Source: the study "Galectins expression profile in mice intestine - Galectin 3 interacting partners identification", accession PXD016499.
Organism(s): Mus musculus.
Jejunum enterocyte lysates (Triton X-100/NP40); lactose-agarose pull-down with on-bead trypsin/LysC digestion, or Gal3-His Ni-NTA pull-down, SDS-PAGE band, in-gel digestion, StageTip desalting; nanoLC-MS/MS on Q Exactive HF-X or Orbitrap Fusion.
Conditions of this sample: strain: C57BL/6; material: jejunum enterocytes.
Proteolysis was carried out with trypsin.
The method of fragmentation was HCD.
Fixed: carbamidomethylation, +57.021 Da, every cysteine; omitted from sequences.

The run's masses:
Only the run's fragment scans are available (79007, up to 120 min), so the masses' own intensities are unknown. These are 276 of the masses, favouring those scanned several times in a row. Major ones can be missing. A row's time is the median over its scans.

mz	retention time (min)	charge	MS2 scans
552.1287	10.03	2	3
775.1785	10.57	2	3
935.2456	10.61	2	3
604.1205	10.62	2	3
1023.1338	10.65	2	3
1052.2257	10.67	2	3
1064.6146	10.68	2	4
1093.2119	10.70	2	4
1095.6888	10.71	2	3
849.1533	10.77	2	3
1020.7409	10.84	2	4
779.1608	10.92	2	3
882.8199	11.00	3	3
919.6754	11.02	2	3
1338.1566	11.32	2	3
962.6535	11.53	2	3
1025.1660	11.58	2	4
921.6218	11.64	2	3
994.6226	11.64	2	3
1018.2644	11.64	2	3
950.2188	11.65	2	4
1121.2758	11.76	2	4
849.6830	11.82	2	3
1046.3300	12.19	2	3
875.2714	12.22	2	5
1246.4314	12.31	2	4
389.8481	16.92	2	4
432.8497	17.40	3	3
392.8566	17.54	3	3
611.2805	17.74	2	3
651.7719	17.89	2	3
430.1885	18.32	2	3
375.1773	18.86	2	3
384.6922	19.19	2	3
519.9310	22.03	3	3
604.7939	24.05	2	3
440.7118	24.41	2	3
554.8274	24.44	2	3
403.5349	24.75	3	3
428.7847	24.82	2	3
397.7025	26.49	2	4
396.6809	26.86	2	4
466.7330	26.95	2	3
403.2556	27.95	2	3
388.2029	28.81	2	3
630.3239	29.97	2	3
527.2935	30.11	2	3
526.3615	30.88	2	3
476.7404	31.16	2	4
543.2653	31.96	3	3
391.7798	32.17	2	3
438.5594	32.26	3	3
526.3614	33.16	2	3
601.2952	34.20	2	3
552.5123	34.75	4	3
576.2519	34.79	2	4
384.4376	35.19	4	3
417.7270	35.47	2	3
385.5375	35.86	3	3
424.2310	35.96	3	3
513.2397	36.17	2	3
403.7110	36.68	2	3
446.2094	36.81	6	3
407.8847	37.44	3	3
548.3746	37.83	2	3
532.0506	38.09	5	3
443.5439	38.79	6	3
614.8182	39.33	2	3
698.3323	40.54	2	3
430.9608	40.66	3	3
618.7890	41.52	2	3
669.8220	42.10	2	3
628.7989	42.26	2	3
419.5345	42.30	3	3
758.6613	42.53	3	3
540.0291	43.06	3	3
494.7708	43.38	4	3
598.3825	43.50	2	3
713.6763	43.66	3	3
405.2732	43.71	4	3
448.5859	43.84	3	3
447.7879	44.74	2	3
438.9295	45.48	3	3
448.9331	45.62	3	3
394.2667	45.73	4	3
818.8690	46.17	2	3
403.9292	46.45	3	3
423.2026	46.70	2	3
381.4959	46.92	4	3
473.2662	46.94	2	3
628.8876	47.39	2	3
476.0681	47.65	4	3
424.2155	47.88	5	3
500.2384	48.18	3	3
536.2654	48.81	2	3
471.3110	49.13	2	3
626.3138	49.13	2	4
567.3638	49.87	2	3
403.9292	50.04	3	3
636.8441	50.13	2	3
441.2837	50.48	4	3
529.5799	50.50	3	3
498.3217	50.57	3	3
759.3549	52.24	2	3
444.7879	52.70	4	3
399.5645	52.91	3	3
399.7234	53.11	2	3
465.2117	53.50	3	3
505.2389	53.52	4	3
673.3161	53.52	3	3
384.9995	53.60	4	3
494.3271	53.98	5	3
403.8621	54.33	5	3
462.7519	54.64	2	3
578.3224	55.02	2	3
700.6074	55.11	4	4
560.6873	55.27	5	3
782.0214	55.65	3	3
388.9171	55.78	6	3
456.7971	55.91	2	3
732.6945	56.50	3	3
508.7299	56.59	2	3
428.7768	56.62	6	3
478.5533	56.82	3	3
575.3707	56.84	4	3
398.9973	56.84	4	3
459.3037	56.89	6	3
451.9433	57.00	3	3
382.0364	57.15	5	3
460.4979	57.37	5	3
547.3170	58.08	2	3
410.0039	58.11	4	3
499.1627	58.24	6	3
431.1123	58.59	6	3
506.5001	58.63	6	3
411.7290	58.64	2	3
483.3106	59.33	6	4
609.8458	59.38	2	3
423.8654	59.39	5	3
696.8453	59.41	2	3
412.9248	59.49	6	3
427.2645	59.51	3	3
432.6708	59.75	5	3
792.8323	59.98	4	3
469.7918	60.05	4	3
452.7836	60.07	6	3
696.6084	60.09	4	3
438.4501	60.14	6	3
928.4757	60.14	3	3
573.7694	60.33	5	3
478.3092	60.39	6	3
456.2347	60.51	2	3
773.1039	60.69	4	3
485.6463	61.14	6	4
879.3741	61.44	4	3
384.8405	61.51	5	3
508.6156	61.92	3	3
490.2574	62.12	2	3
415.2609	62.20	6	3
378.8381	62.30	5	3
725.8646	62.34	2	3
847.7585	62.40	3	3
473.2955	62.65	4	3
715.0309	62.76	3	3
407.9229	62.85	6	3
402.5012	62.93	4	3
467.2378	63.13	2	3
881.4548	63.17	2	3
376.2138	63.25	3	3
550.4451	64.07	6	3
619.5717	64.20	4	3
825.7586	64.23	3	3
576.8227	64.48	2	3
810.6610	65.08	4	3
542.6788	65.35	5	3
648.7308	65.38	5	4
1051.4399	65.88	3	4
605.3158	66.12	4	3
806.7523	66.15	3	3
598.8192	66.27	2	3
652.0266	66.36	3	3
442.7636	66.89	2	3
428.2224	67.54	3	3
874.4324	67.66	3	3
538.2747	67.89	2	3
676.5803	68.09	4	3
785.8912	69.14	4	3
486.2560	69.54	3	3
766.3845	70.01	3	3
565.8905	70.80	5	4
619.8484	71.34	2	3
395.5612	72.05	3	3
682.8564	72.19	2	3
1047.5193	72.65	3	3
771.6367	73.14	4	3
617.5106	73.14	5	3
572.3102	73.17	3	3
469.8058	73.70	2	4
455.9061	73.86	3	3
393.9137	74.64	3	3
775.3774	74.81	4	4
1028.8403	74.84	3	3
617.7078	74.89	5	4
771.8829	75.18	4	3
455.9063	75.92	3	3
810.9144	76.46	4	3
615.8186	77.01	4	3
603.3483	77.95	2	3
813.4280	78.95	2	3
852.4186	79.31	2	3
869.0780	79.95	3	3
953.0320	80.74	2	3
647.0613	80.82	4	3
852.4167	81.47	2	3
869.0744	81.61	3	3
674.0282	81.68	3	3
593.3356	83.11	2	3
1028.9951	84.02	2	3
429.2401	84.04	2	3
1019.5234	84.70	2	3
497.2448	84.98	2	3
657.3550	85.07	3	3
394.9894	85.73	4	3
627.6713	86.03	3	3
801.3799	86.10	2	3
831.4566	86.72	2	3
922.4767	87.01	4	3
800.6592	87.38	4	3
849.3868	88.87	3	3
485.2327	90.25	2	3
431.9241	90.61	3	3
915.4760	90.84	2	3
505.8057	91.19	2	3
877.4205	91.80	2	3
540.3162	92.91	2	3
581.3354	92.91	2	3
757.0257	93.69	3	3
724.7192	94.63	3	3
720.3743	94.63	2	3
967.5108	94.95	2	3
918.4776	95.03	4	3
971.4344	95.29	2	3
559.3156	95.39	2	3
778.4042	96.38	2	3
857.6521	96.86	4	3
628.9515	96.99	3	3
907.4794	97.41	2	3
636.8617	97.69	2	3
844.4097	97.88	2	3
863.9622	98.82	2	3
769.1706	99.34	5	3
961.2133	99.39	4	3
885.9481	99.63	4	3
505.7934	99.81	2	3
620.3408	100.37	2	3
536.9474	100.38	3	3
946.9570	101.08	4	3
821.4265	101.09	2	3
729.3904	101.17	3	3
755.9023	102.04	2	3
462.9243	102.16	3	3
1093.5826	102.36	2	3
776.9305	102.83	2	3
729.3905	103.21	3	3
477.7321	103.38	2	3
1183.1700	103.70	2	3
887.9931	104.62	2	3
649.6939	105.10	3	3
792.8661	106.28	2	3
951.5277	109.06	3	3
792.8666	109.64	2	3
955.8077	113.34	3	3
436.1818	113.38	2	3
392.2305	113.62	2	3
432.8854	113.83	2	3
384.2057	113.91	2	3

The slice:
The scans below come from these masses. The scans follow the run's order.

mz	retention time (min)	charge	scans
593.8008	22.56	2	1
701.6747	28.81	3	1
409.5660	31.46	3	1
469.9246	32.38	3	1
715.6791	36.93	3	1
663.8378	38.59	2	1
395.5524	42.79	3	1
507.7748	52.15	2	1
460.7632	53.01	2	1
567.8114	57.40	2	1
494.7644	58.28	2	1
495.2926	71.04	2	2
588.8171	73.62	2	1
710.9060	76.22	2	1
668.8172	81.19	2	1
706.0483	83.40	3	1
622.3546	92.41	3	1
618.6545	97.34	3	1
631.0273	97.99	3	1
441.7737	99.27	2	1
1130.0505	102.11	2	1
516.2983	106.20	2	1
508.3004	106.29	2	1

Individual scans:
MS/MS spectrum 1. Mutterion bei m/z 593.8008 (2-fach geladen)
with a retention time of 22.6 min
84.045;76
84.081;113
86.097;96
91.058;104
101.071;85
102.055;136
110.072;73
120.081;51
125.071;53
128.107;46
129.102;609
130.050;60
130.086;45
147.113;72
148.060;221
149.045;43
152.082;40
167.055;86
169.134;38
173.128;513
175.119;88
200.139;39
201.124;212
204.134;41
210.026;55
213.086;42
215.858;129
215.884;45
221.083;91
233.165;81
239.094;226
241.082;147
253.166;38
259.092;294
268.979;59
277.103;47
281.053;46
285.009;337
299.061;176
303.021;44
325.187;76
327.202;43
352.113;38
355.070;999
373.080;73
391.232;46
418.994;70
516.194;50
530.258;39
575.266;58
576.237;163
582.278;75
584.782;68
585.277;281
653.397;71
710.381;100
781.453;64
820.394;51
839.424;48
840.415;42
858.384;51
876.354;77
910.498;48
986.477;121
What each peak is: 148.06 y1 | 277.10 y2 | 858.38 y7 | 986.48 y8 | 201.12 b2 | 653.40 b6 | 327.20 b6²⁺ | 781.45 b7 | 391.23 b7²⁺ | 910.50 b8 | 130.05 y1-H2O | 259.09 y2-H2O | 516.19 y4-H2O | 173.13 a2 | 325.19 PVQ internal | 84.05 immonium E-H2O | 84.08 immonium K-NH3 | 101.07 immonium Q | 102.06 immonium E
Possible sequences:
1) TVKPVQQEEE, probability 99%

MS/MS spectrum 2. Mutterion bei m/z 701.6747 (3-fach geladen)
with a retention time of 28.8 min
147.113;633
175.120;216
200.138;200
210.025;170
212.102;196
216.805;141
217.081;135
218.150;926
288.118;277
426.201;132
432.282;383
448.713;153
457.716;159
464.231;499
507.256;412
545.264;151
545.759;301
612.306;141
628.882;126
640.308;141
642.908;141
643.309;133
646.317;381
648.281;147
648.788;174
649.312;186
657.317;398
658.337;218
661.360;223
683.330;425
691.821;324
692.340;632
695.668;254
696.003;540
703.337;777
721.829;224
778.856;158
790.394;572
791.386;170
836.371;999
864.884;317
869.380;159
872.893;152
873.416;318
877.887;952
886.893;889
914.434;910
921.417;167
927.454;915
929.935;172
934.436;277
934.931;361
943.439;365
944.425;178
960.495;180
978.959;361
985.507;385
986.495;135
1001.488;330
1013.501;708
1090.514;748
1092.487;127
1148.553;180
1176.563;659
What each peak is: 147.11 y1 | 218.15 y2 | 432.28 y4 | 790.39 y7 | 927.45 y8 | 464.23 y8²⁺ | 1090.51 y9 | 545.76 y9²⁺ | 545.26 b5 | 646.32 b6 | 703.34 b7 | 914.43 b9 | 457.72 b9²⁺ | 1013.50 b10 | 507.26 b10²⁺ | 1176.56 b11 | 657.32 b12²⁺ | 721.83 b13²⁺ | 778.86 b14²⁺ | 836.37 b15²⁺ | 886.89 b16²⁺ | 943.44 b17²⁺ | 978.96 b18²⁺ | 200.14 y2-H2O | 643.31 y11-H2O²⁺ | 448.71 b9-H2O²⁺ | 877.89 b16-H2O²⁺ | 934.44 b17-H2O²⁺ | 934.93 b17-NH3²⁺ | 985.51 a10 | 695.67 precursor-H2O³⁺ | 696.00 precursor-NH3³⁺ | 212.10 PN internal | 217.08 DT internal
Possible sequences:
1) RETTGTGPNVYHENDTIAK, probability 99%

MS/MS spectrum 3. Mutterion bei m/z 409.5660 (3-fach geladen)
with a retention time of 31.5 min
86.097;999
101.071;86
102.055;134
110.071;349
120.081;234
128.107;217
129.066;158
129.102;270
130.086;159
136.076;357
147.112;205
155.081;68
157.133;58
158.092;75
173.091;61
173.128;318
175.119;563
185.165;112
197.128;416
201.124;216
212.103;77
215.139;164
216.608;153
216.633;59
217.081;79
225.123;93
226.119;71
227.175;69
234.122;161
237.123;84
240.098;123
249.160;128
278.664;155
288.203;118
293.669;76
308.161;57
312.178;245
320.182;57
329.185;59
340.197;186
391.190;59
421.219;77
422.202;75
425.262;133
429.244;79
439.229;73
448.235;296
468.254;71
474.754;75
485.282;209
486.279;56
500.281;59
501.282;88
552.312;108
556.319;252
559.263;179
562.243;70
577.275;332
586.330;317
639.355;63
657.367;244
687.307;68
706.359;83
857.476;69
What each peak is: 147.11 y1 | 215.14 b2 | 329.19 b3 | 485.28 b4 | 586.33 b5 | 293.67 b5²⁺ | 657.37 b6 | 129.10 y1-H2O | 130.09 y1-NH3 | 197.13 b2-H2O | 468.25 b4-NH3 | 639.36 b6-H2O | 320.18 b6-H2O²⁺ | 86.10 immonium L/I | 102.06 immonium E
Possible sequences:
1) TLNRTAEPVPK at M+1, probability 90%

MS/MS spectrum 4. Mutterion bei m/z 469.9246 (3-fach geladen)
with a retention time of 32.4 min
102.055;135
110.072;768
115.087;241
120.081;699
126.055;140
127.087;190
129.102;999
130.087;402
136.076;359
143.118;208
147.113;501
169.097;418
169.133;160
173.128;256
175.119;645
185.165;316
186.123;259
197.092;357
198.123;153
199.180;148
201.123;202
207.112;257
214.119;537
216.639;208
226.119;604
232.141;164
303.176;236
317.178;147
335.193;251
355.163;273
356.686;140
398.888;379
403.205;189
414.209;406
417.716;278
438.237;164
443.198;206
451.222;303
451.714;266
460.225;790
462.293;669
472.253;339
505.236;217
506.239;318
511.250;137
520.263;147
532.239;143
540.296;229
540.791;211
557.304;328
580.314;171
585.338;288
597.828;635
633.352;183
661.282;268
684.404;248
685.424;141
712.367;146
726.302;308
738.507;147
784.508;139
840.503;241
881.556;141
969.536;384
What each peak is: 147.11 y1 | 335.19 y3 | 472.25 y4 | 585.34 y5 | 684.40 y6 | 969.54 y9 | 597.83 y11²⁺ | 398.89 y11³⁺ | 214.12 b2 | 129.10 y1-H2O | 130.09 y1-NH3 | 317.18 y3-H2O | 540.30 y10-H2O²⁺ | 540.79 y10-NH3²⁺ | 197.09 b2-NH3 | 186.12 a2 | 355.16 PQE internal | 511.25 PQEGV internal | 102.06 immonium E | 110.07 immonium H
Possible sequences:
1) VNPQEGVVLHSTK, probability 99%

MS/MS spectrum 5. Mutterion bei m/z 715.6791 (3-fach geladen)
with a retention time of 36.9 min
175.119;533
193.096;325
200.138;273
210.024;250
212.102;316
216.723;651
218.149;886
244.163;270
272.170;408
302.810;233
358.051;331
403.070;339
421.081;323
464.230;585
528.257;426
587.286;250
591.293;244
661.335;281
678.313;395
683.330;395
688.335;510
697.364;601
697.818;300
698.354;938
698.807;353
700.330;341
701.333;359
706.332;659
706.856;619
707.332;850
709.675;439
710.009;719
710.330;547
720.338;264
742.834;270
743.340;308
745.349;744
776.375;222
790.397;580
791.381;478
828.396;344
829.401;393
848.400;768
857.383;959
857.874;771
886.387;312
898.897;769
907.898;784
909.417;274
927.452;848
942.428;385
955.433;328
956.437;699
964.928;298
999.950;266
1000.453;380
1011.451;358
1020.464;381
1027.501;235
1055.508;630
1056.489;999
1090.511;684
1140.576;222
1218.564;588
What each peak is: -
Possible sequences: no reliable match

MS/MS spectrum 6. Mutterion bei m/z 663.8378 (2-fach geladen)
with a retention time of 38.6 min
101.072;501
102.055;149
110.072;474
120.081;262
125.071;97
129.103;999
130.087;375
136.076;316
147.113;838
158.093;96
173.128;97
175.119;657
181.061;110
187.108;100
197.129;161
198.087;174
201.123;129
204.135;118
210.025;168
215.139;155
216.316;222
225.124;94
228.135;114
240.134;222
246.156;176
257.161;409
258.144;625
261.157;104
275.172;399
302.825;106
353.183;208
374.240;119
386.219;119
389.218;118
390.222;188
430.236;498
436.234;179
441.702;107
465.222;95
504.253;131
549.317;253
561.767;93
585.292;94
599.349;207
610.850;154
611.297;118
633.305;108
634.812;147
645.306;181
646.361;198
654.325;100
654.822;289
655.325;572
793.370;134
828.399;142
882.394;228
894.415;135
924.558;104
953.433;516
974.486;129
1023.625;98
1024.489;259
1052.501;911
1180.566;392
What each peak is: 147.11 y1 | 275.17 y2 | 374.24 y3 | 430.24 y7²⁺ | 974.49 y8 | 225.12 b2 | 353.18 b3 | 882.39 b7 | 441.70 b7²⁺ | 953.43 b8 | 1052.50 b9 | 1180.57 b10 | 129.10 y1-H2O | 130.09 y1-NH3 | 257.16 y2-H2O | 258.14 y2-NH3 | 197.13 a2 | 655.33 precursor-NH3²⁺ | 228.14 VQ internal | 101.07 immonium Q | 102.06 immonium E
Possible sequences:
1) [Gln->pyro-Glu]-QLQDEREAVQK, probability 99%

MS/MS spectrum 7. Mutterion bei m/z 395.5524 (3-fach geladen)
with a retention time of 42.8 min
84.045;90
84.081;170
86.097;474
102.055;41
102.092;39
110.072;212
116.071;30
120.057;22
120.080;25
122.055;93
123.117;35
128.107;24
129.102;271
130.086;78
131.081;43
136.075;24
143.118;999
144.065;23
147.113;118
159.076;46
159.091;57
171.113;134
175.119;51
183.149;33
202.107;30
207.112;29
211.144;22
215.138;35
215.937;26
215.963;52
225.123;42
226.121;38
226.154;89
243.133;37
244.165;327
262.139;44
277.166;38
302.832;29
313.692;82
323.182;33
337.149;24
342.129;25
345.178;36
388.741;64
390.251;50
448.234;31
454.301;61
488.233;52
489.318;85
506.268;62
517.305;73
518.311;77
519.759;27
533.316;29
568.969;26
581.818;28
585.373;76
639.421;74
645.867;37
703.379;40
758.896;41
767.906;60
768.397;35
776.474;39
What each peak is: 147.11 y1 | 262.14 y2 | 488.23 y4 | 277.17 b2 | 390.25 b3 | 489.32 b4 | 313.69 b5²⁺ | 129.10 y1-H2O | 130.09 y1-NH3 | 342.13 PED internal | 84.05 immonium E-H2O | 84.08 immonium K-NH3 | 86.10 immonium L/I | 102.06 immonium E | 110.07 immonium H
Possible sequences:
1) [Delta:H(2)C(2)]-HLLVHAPEDK, probability 70%
2) something unlisted, probability 30%

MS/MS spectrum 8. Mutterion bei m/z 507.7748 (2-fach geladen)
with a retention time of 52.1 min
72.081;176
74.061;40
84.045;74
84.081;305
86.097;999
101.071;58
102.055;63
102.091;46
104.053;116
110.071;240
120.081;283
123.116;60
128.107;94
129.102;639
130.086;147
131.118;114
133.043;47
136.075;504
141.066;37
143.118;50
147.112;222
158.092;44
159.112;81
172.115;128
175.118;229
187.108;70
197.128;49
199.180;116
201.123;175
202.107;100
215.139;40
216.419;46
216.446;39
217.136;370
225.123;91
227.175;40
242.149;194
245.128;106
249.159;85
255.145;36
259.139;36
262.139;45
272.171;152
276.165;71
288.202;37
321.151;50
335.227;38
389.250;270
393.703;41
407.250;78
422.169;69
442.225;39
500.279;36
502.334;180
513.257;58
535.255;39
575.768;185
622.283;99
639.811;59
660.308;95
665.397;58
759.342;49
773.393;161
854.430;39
What each peak is: 175.12 y1 | 272.17 y2 | 500.28 y4 | 660.31 y5 | 773.39 y6 | 242.15 b2 | 158.09 y1-NH3 | 255.15 y2-NH3 | 442.23 y7-H2O²⁺ | 225.12 b2-NH3 | 72.08 immonium V | 84.05 immonium E-H2O | 86.10 immonium L/I | 101.07 immonium Q | 102.06 immonium E | 133.04 immonium C(cam)
Possible sequences:
1) LQICVEPR, probability 99%
Probable co-eluting peptide: MIKPFFHSLCDK, charge 3, m/z 508.26; its peaks: 147.11 y1 | 262.14 y2 | 422.17 y3 | 535.26 y4 | 622.28 y5 | 759.34 y6

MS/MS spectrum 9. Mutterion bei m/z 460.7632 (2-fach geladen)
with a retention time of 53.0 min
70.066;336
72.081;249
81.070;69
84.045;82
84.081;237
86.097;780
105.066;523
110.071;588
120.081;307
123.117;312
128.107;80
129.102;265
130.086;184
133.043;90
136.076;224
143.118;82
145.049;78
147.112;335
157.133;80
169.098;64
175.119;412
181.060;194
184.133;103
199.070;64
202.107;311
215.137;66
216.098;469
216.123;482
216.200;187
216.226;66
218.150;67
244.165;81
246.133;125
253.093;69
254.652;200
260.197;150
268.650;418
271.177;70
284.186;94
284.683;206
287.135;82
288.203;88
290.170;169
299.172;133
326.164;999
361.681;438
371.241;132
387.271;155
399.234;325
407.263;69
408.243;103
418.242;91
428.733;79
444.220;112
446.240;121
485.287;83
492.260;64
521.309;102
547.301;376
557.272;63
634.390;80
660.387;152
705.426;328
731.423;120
What each peak is: 147.11 y1 | 260.20 y2 | 407.26 y3 | 521.31 y4 | 634.39 y5 | 705.43 y6 | 216.10 b2 | 287.14 b3 | 129.10 y1-H2O | 130.09 y1-NH3 | 199.07 b2-NH3 | 299.17 ALN internal | 446.24 ALNF internal | 84.05 immonium Q-NH3 | 84.08 immonium K-NH3 | 86.10 immonium L/I | 120.08 immonium F
Possible sequences:
1) SQALNFIK, probability 99%

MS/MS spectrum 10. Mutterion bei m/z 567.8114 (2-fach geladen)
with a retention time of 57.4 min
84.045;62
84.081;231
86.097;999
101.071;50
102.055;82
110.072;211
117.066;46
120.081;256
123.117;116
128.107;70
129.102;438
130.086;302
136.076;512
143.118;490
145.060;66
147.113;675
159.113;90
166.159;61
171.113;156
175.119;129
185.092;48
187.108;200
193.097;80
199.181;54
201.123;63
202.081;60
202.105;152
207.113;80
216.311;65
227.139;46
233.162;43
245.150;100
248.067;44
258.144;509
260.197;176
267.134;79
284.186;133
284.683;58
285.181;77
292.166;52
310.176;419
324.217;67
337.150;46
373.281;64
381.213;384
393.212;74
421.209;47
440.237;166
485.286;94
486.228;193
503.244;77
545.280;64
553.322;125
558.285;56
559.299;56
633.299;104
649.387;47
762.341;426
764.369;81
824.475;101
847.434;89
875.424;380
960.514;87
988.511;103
What each peak is: 147.11 y1 | 260.20 y2 | 373.28 y3 | 649.39 y5 | 486.23 b4 | 633.30 b5 | 762.34 b6 | 875.42 b7 | 988.51 b8 | 129.10 y1-H2O | 130.09 y1-NH3 | 847.43 a7 | 960.51 a8 | 559.30 precursor-NH3²⁺ | 84.05 immonium E-H2O | 84.08 immonium K-NH3 | 86.10 immonium L/I | 102.06 immonium E | 120.08 immonium F
Possible sequences:
1) RDVDFELIK, probability 99%

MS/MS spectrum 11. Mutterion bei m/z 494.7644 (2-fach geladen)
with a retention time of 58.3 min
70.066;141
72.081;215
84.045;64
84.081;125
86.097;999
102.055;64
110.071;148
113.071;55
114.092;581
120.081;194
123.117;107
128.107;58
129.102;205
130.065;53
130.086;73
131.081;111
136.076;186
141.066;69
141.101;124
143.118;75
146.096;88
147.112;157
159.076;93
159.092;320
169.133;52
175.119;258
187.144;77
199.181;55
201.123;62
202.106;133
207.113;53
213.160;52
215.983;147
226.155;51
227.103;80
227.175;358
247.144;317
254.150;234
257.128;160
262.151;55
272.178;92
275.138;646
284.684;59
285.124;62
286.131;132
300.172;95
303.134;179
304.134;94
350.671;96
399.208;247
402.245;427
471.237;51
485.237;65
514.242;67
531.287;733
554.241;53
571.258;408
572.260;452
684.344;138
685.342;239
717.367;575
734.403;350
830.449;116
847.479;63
What each peak is: 175.12 y1 | 402.25 y4 | 531.29 y5 | 717.37 y6 | 830.45 y7 | 159.08 b2 | 350.67 y6-NH3²⁺ | 141.07 b2-H2O | 254.15 b3-H2O | 131.08 a2 | 84.05 immonium E-H2O | 86.10 immonium L/I | 102.06 immonium E | 159.09 immonium W
Possible sequences:
1) GTLWEGGIR, probability 99%

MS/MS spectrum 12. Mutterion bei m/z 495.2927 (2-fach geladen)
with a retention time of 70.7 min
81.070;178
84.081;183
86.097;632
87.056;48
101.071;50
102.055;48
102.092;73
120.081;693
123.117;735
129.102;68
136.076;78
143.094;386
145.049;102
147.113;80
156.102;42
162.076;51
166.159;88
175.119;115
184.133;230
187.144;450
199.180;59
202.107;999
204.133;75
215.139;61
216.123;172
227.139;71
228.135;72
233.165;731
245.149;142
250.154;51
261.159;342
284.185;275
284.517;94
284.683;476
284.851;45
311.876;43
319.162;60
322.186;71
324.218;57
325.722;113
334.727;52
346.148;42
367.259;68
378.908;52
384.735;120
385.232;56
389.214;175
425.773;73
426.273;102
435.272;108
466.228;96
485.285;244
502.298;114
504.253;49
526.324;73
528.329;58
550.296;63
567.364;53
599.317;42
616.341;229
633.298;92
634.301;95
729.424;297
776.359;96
What each peak is: 147.11 y1 | 204.13 y2 | 389.21 y4 | 502.30 y5 | 616.34 y6 | 729.42 y7 | 261.16 b2 | 129.10 y1-H2O | 599.32 y6-NH3 | 233.17 a2 | 84.08 immonium K-NH3 | 86.10 immonium L/I | 87.06 immonium N | 101.07 immonium Q | 120.08 immonium F
Possible sequences:
1) FLINLGQGK, probability 99%
Probable co-eluting peptide: ARFEELNADLFR, charge 3, m/z 494.26; its peaks: 175.12 y1 | 322.19 y2 | 435.27 y3 | 504.25 b4 | 550.30 y4 | 633.30 b5

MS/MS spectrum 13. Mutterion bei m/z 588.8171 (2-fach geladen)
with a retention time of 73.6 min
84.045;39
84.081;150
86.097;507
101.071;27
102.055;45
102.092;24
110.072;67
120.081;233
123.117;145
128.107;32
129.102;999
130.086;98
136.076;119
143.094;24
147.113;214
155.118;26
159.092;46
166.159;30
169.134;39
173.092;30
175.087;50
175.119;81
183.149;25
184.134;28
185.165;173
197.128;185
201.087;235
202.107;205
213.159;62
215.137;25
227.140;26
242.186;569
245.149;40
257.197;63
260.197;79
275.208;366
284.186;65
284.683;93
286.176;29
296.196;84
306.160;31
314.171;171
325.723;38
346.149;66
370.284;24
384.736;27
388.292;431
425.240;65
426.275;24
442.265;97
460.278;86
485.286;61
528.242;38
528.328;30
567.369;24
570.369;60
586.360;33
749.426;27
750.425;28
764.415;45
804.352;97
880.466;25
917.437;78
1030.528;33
What each peak is: 147.11 y1 | 260.20 y2 | 764.42 y6 | 528.24 b4 | 804.35 b6 | 917.44 b7 | 1030.53 b8 | 129.10 y1-H2O | 130.09 y1-NH3 | 242.19 y2-H2O | 84.05 immonium E-H2O | 84.08 immonium K-NH3 | 86.10 immonium L/I | 102.06 immonium E | 120.08 immonium F
Possible sequences:
1) [Acetyl]-RDVDFELIK, probability 45%
2) something unlisted, probability 55%

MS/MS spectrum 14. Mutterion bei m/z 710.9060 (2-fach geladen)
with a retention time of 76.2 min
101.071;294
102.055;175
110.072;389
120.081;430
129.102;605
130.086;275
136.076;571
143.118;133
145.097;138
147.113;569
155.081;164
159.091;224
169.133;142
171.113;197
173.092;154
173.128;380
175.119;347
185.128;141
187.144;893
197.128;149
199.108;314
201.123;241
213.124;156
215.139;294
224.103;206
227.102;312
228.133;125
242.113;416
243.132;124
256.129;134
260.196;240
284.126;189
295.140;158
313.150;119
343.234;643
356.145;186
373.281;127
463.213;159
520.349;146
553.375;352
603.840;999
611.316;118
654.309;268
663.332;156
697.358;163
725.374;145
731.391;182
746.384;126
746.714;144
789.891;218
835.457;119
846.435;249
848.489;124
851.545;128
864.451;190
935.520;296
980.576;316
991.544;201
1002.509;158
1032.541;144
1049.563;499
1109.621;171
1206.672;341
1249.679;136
What each peak is: 147.11 y1 | 343.23 y3 | 553.38 y5 | 980.58 y9 | 1109.62 y10 | 1206.67 y11 | 603.84 y11²⁺ | 215.14 b2 | 129.10 y1-H2O | 130.09 y1-NH3 | 197.13 b2-H2O | 187.14 a2 | 356.15 PEE internal | 654.31 PEEANI internal | 102.06 immonium E
Possible sequences:
1) TIPEEANIPIPVK, probability 99%
Probable co-eluting peptide: ATSLNSNDVFILK, charge 2, m/z 711.39; its peaks: 173.09 b2 | 260.20 y2 | 373.28 y3 | 520.35 y4 | 848.49 y7 | 935.52 y8 | 1049.56 y9 | 1249.68 y11

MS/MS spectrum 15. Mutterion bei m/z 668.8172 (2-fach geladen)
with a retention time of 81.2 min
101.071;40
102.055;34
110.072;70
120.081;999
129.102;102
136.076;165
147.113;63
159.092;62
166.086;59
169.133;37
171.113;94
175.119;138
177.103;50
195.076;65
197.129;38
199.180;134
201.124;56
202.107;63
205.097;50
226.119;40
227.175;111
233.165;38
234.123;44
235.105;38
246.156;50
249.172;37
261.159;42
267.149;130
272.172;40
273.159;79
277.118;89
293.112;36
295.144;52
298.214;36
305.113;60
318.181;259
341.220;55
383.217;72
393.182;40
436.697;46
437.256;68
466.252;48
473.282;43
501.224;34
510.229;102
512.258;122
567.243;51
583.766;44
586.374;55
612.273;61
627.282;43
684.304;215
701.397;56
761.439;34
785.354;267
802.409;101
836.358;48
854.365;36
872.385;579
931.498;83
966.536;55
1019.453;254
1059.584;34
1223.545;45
What each peak is: 175.12 y1 | 246.16 y2 | 383.22 y3 | 512.26 y4 | 627.28 y5 | 684.30 y6 | 785.35 y7 | 393.18 y7²⁺ | 872.39 y8 | 436.70 y8²⁺ | 1019.45 y9 | 510.23 y9²⁺ | 583.77 y10²⁺ | 1223.55 y11 | 612.27 y11²⁺ | 171.11 b2 | 318.18 b3 | 501.22 y9-H2O²⁺ | 177.10 GF-CO internal | 205.10 GF internal | 267.15 FF-CO internal | 295.14 FF internal | 102.06 immonium E | 110.07 immonium H | 120.08 immonium F
Possible sequences:
1) LGFFSTGDEHAR, probability 99%

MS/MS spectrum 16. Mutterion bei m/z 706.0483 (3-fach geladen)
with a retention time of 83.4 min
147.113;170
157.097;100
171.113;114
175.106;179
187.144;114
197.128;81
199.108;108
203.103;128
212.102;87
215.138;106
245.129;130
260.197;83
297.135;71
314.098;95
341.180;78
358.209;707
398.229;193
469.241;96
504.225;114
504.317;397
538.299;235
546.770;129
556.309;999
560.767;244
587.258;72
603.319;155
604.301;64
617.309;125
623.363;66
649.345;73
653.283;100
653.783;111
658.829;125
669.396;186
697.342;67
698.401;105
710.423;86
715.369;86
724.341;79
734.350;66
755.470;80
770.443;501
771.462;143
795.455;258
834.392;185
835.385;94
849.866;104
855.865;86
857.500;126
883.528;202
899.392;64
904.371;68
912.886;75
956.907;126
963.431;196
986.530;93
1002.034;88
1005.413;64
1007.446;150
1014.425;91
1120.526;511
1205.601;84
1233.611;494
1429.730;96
What each peak is: 147.11 y1 | 358.21 y3 | 556.31 y5 | 669.40 y6 | 770.44 y7 | 883.53 y8 | 1002.03 y19²⁺ | 1120.53 b11 | 560.77 b11²⁺ | 1233.61 b12 | 617.31 b12²⁺ | 341.18 y3-NH3 | 538.30 y5-H2O | 1429.73 b14-H2O | 715.37 b14-H2O²⁺ | 171.11 GI internal | 187.14 IT-CO internal | 197.13 IT-H2O internal | 199.11 PT internal | 212.10 PN internal | 215.14 IT internal
Possible sequences:
1) IPEGIHVDSDGLITIPTPNK, probability 90%

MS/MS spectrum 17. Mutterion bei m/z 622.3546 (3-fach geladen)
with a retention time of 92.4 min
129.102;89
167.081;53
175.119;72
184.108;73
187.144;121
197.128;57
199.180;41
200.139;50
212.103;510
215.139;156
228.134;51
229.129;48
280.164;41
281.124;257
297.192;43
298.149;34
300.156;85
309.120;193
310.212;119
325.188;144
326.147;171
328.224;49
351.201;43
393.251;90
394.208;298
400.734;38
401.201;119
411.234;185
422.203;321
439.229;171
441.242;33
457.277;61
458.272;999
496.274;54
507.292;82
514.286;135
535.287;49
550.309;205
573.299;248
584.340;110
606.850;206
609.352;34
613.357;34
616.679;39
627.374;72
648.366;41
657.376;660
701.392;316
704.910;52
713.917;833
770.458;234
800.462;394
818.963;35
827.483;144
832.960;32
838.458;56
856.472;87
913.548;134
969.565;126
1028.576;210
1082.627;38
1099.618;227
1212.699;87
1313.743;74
What each peak is: 175.12 y1 | 458.27 y4 | 573.30 y5 | 701.39 y6 | 351.20 y6²⁺ | 800.46 y7 | 400.73 y7²⁺ | 913.55 y8 | 457.28 y8²⁺ | 1028.58 y9 | 1099.62 y10 | 550.31 y10²⁺ | 1212.70 y11 | 606.85 y11²⁺ | 1313.74 y12 | 657.38 y12²⁺ | 713.92 y13²⁺ | 770.46 y14²⁺ | 827.48 y15²⁺ | 584.34 y16³⁺ | 212.10 b3 | 326.15 b4 | 439.23 b5 | 441.24 y4-NH3 | 648.37 y12-H2O²⁺ | 704.91 y13-H2O²⁺ | 818.96 y15-NH3²⁺ | 309.12 b4-NH3 | 422.20 b5-NH3 | 535.29 b6-NH3 | 184.11 a3 | 298.15 a4 | 411.23 a5 | 616.68 precursor-NH3³⁺ | 187.14 IT-CO internal | 197.13 PV internal | 200.14 NI-CO internal | 215.14 IT internal | 228.13 NI internal | 300.16 LAD internal | 310.21 IIT-H2O internal | 325.19 PNI internal | 328.22 IIT internal | 401.20 TLAD internal
Possible sequences:
1) GGPNIITLADIVKDPVSR, probability 99%

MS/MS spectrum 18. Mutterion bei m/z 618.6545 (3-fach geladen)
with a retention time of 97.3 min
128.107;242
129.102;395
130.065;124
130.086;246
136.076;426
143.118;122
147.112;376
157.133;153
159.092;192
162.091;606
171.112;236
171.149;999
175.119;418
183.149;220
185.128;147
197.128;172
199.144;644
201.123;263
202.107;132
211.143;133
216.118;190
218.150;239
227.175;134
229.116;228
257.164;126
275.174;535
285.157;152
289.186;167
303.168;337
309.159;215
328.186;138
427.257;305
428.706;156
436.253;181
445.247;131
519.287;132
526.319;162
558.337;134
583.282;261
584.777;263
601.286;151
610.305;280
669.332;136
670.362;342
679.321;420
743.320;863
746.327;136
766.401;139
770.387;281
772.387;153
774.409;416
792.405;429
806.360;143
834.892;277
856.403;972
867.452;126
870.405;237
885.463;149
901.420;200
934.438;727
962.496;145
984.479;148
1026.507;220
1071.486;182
What each peak is: 147.11 y1 | 218.15 y2 | 289.19 y3 | 436.25 y4 | 583.28 y5 | 743.32 y6 | 856.40 y7 | 428.71 y7²⁺ | 1026.51 y9 | 199.14 b2 | 427.26 b4 | 526.32 b5 | 885.46 b10 | 129.10 y1-H2O | 130.09 y1-NH3 | 201.12 y2-NH3 | 519.29 y5-CH4SO | 679.32 y6-CH4SO | 792.41 y7-CH4SO | 867.45 b10-H2O | 171.15 a2 | 328.19 VLD internal
Possible sequences:
1) VVLDVGSGTGILCM[Oxidation]FAAK, probability 99%

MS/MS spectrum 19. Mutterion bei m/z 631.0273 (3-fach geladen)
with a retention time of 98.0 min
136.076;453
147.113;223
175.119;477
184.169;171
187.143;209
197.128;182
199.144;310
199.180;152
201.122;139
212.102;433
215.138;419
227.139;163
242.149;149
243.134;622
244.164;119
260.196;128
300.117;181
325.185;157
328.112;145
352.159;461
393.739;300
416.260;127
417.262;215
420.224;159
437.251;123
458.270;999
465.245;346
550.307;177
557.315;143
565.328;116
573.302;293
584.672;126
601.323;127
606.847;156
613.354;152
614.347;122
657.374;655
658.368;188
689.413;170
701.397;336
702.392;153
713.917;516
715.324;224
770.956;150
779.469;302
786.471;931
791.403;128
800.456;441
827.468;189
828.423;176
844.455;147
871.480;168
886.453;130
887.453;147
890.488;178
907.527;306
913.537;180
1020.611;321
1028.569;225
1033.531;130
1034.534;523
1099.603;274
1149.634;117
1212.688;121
Compared with scan 17, this peptide measures about 26.02 Da heavier. Shared peaks include that scan's y9, y10, y10²⁺, y11, y11²⁺, y12²⁺, y13²⁺ and y15²⁺. Shifted by that mass: that scan's b4 to 352.16, b5 to 465.25.
What each peak is: 175.12 y1 | 458.27 y4 | 573.30 y5 | 701.40 y6 | 800.46 y7 | 913.54 y8 | 1028.57 y9 | 1099.60 y10 | 550.31 y10²⁺ | 1212.69 y11 | 606.85 y11²⁺ | 657.37 y12²⁺ | 713.92 y13²⁺ | 827.47 y15²⁺ | 352.16 b4 | 465.25 b5 | 437.25 a5 | 325.19 PNI internal
Possible sequences:
1) [Delta:H(2)C(2)]-GGPNIITLADIVKDPVSR, probability 85%
2) something unlisted, probability 15%

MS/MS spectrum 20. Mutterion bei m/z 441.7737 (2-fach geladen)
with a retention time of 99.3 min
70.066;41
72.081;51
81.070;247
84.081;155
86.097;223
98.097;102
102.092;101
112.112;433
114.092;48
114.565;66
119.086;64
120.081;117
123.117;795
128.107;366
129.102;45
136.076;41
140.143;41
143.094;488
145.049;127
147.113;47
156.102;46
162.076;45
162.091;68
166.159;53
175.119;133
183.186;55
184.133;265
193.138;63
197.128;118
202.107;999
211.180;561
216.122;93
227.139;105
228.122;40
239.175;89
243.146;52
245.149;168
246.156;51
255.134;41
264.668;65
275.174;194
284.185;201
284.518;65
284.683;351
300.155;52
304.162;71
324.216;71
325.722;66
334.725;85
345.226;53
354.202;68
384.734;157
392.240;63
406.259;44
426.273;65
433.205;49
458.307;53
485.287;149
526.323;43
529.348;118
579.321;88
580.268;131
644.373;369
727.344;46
What each peak is: 175.12 y1 | 246.16 y2 | 345.23 y3 | 458.31 y4 | 529.35 y5 | 644.37 y6 | 239.18 b2 | 354.20 b3 | 98.10 a1 | 211.18 a2 | 72.08 immonium V | 86.10 immonium L/I
Possible sequences:
1) [Delta:H(2)C(2)]-VLDALVAR, probability 60%
2) something unlisted, probability 40%

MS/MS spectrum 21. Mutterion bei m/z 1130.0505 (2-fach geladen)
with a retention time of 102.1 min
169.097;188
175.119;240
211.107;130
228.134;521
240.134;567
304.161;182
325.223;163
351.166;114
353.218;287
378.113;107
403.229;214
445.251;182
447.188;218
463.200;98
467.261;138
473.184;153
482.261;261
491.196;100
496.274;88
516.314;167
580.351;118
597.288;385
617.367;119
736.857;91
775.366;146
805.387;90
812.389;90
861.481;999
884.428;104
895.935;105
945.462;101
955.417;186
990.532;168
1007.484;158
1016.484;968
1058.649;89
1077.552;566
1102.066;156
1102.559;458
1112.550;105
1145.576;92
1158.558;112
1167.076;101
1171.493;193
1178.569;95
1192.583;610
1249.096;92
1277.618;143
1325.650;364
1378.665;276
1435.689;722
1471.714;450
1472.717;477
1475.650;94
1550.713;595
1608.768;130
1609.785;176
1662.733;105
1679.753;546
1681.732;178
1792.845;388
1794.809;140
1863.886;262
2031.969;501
What each peak is: 175.12 y1 | 304.16 y2 | 403.23 y3 | 516.31 y4 | 617.37 y5 | 861.48 y7 | 990.53 y8 | 1077.55 y9 | 1192.58 y10 | 1378.67 y11 | 1435.69 y12 | 1550.71 y13 | 1679.75 y14 | 1792.85 y15 | 1863.89 y16 | 2031.97 y18 | 1016.48 y18²⁺ | 228.13 b2 | 467.26 b5 | 580.35 b6 | 1662.73 y14-NH3 | 1007.48 y18-H2O²⁺ | 211.11 b2-NH3 | 169.10 PA internal | 240.13 PAA internal | 353.22 PAAL internal | 482.26 PAALE internal | 597.29 PAALED internal
Possible sequences:
1) VQPAALEDGWDSEPFTLVER, probability 99%

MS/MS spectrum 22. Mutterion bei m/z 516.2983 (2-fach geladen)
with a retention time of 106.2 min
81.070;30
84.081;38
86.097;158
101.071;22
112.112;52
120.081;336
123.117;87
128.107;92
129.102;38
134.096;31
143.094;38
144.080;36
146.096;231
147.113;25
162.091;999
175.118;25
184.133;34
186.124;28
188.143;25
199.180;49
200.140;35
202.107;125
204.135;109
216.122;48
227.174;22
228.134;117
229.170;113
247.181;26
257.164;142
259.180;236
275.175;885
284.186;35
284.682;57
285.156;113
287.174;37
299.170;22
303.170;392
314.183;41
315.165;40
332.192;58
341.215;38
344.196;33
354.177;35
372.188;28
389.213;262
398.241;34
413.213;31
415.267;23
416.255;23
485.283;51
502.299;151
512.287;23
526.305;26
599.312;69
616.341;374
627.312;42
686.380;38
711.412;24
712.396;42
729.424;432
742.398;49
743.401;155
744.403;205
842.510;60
Relative to scan 12, the neutral mass is about 42.01 Da heavier. Shared peaks include that scan's y1, y2, y4, y5, y6 and y7. Shifted by that mass: scan 12's b2 to 303.17.
What each peak is: 147.11 y1 | 204.14 y2 | 332.19 y3 | 389.21 y4 | 502.30 y5 | 616.34 y6 | 729.42 y7 | 842.51 y8 | 303.17 b2 | 416.26 b3 | 129.10 y1-H2O | 186.12 y2-H2O | 314.18 y3-H2O | 315.17 y3-NH3 | 372.19 y4-NH3 | 599.31 y6-NH3 | 712.40 y7-NH3 | 285.16 b2-H2O | 398.24 b3-H2O | 512.29 b4-H2O | 162.09 a1 | 275.18 a2 | 199.18 LI-CO internal | 200.14 IN-CO internal | 227.17 LI internal | 228.13 IN internal | 299.17 LGQ internal | 341.22 LIN internal | 413.21 NLGQ internal | 84.08 immonium K-NH3 | 86.10 immonium L/I | 101.07 immonium Q | 120.08 immonium F
Possible sequences:
1) [Acetyl]-FLINLGQGK, probability 75%
2) something unlisted, probability 25%

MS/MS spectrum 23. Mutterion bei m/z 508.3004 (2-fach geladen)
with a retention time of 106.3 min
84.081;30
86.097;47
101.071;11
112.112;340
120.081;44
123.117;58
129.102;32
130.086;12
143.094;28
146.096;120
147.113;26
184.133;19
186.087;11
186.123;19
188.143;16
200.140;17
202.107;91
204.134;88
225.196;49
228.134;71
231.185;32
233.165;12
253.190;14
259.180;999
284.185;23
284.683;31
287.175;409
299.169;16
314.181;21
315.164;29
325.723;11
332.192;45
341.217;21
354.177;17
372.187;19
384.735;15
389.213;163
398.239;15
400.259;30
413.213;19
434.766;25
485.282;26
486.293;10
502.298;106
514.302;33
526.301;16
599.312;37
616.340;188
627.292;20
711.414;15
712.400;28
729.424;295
Compared with scan 12, the neutral mass is about 26.02 Da heavier. The peaks in common include that scan's y1, y2, y4, y5, y6 and y7. Shifted by that mass: that scan's b2 to 287.18.
What each peak is: 147.11 y1 | 204.13 y2 | 332.19 y3 | 389.21 y4 | 502.30 y5 | 616.34 y6 | 729.42 y7 | 287.18 b2 | 400.26 b3 | 514.30 b4 | 129.10 y1-H2O | 130.09 y1-NH3 | 186.12 y2-H2O | 314.18 y3-H2O | 315.16 y3-NH3 | 372.19 y4-NH3 | 599.31 y6-NH3 | 712.40 y7-NH3 | 146.10 a1 | 259.18 a2 | 186.09 GQ internal | 200.14 IN-CO internal | 228.13 IN internal | 299.17 LGQ internal | 341.22 LIN internal | 398.24 INLG internal | 413.21 NLGQ internal | 84.08 immonium K-NH3 | 86.10 immonium L/I | 101.07 immonium Q | 120.08 immonium F
Possible sequences:
1) [Delta:H(2)C(2)]-FLINLGQGK, probability 70%
2) something unlisted, probability 30%

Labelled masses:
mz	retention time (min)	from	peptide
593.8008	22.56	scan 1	TVKPVQQEEE
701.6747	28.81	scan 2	RETTGTGPNVYHENDTIAK
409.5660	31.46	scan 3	TLNRTAEPVPK at M+1
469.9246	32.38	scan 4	VNPQEGVVLHSTK
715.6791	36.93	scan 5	not assigned
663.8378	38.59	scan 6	[Gln->pyro-Glu]-QLQDEREAVQK
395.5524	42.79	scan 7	[Delta:H(2)C(2)]-HLLVHAPEDK (uncertain)
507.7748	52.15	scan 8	LQICVEPR
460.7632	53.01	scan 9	SQALNFIK
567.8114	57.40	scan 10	RDVDFELIK
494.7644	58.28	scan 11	GTLWEGGIR
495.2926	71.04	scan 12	FLINLGQGK
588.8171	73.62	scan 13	[Acetyl]-RDVDFELIK (only a guess)
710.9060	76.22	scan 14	TIPEEANIPIPVK
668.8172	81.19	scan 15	LGFFSTGDEHAR
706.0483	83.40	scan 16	IPEGIHVDSDGLITIPTPNK
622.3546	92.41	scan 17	GGPNIITLADIVKDPVSR
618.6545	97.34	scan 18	VVLDVGSGTGILCM[Oxidation]FAAK
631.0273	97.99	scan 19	[Delta:H(2)C(2)]-GGPNIITLADIVKDPVSR
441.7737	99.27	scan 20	[Delta:H(2)C(2)]-VLDALVAR (uncertain)
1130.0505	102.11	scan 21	VQPAALEDGWDSEPFTLVER
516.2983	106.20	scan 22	[Acetyl]-FLINLGQGK (uncertain)
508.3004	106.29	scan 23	[Delta:H(2)C(2)]-FLINLGQGK (uncertain)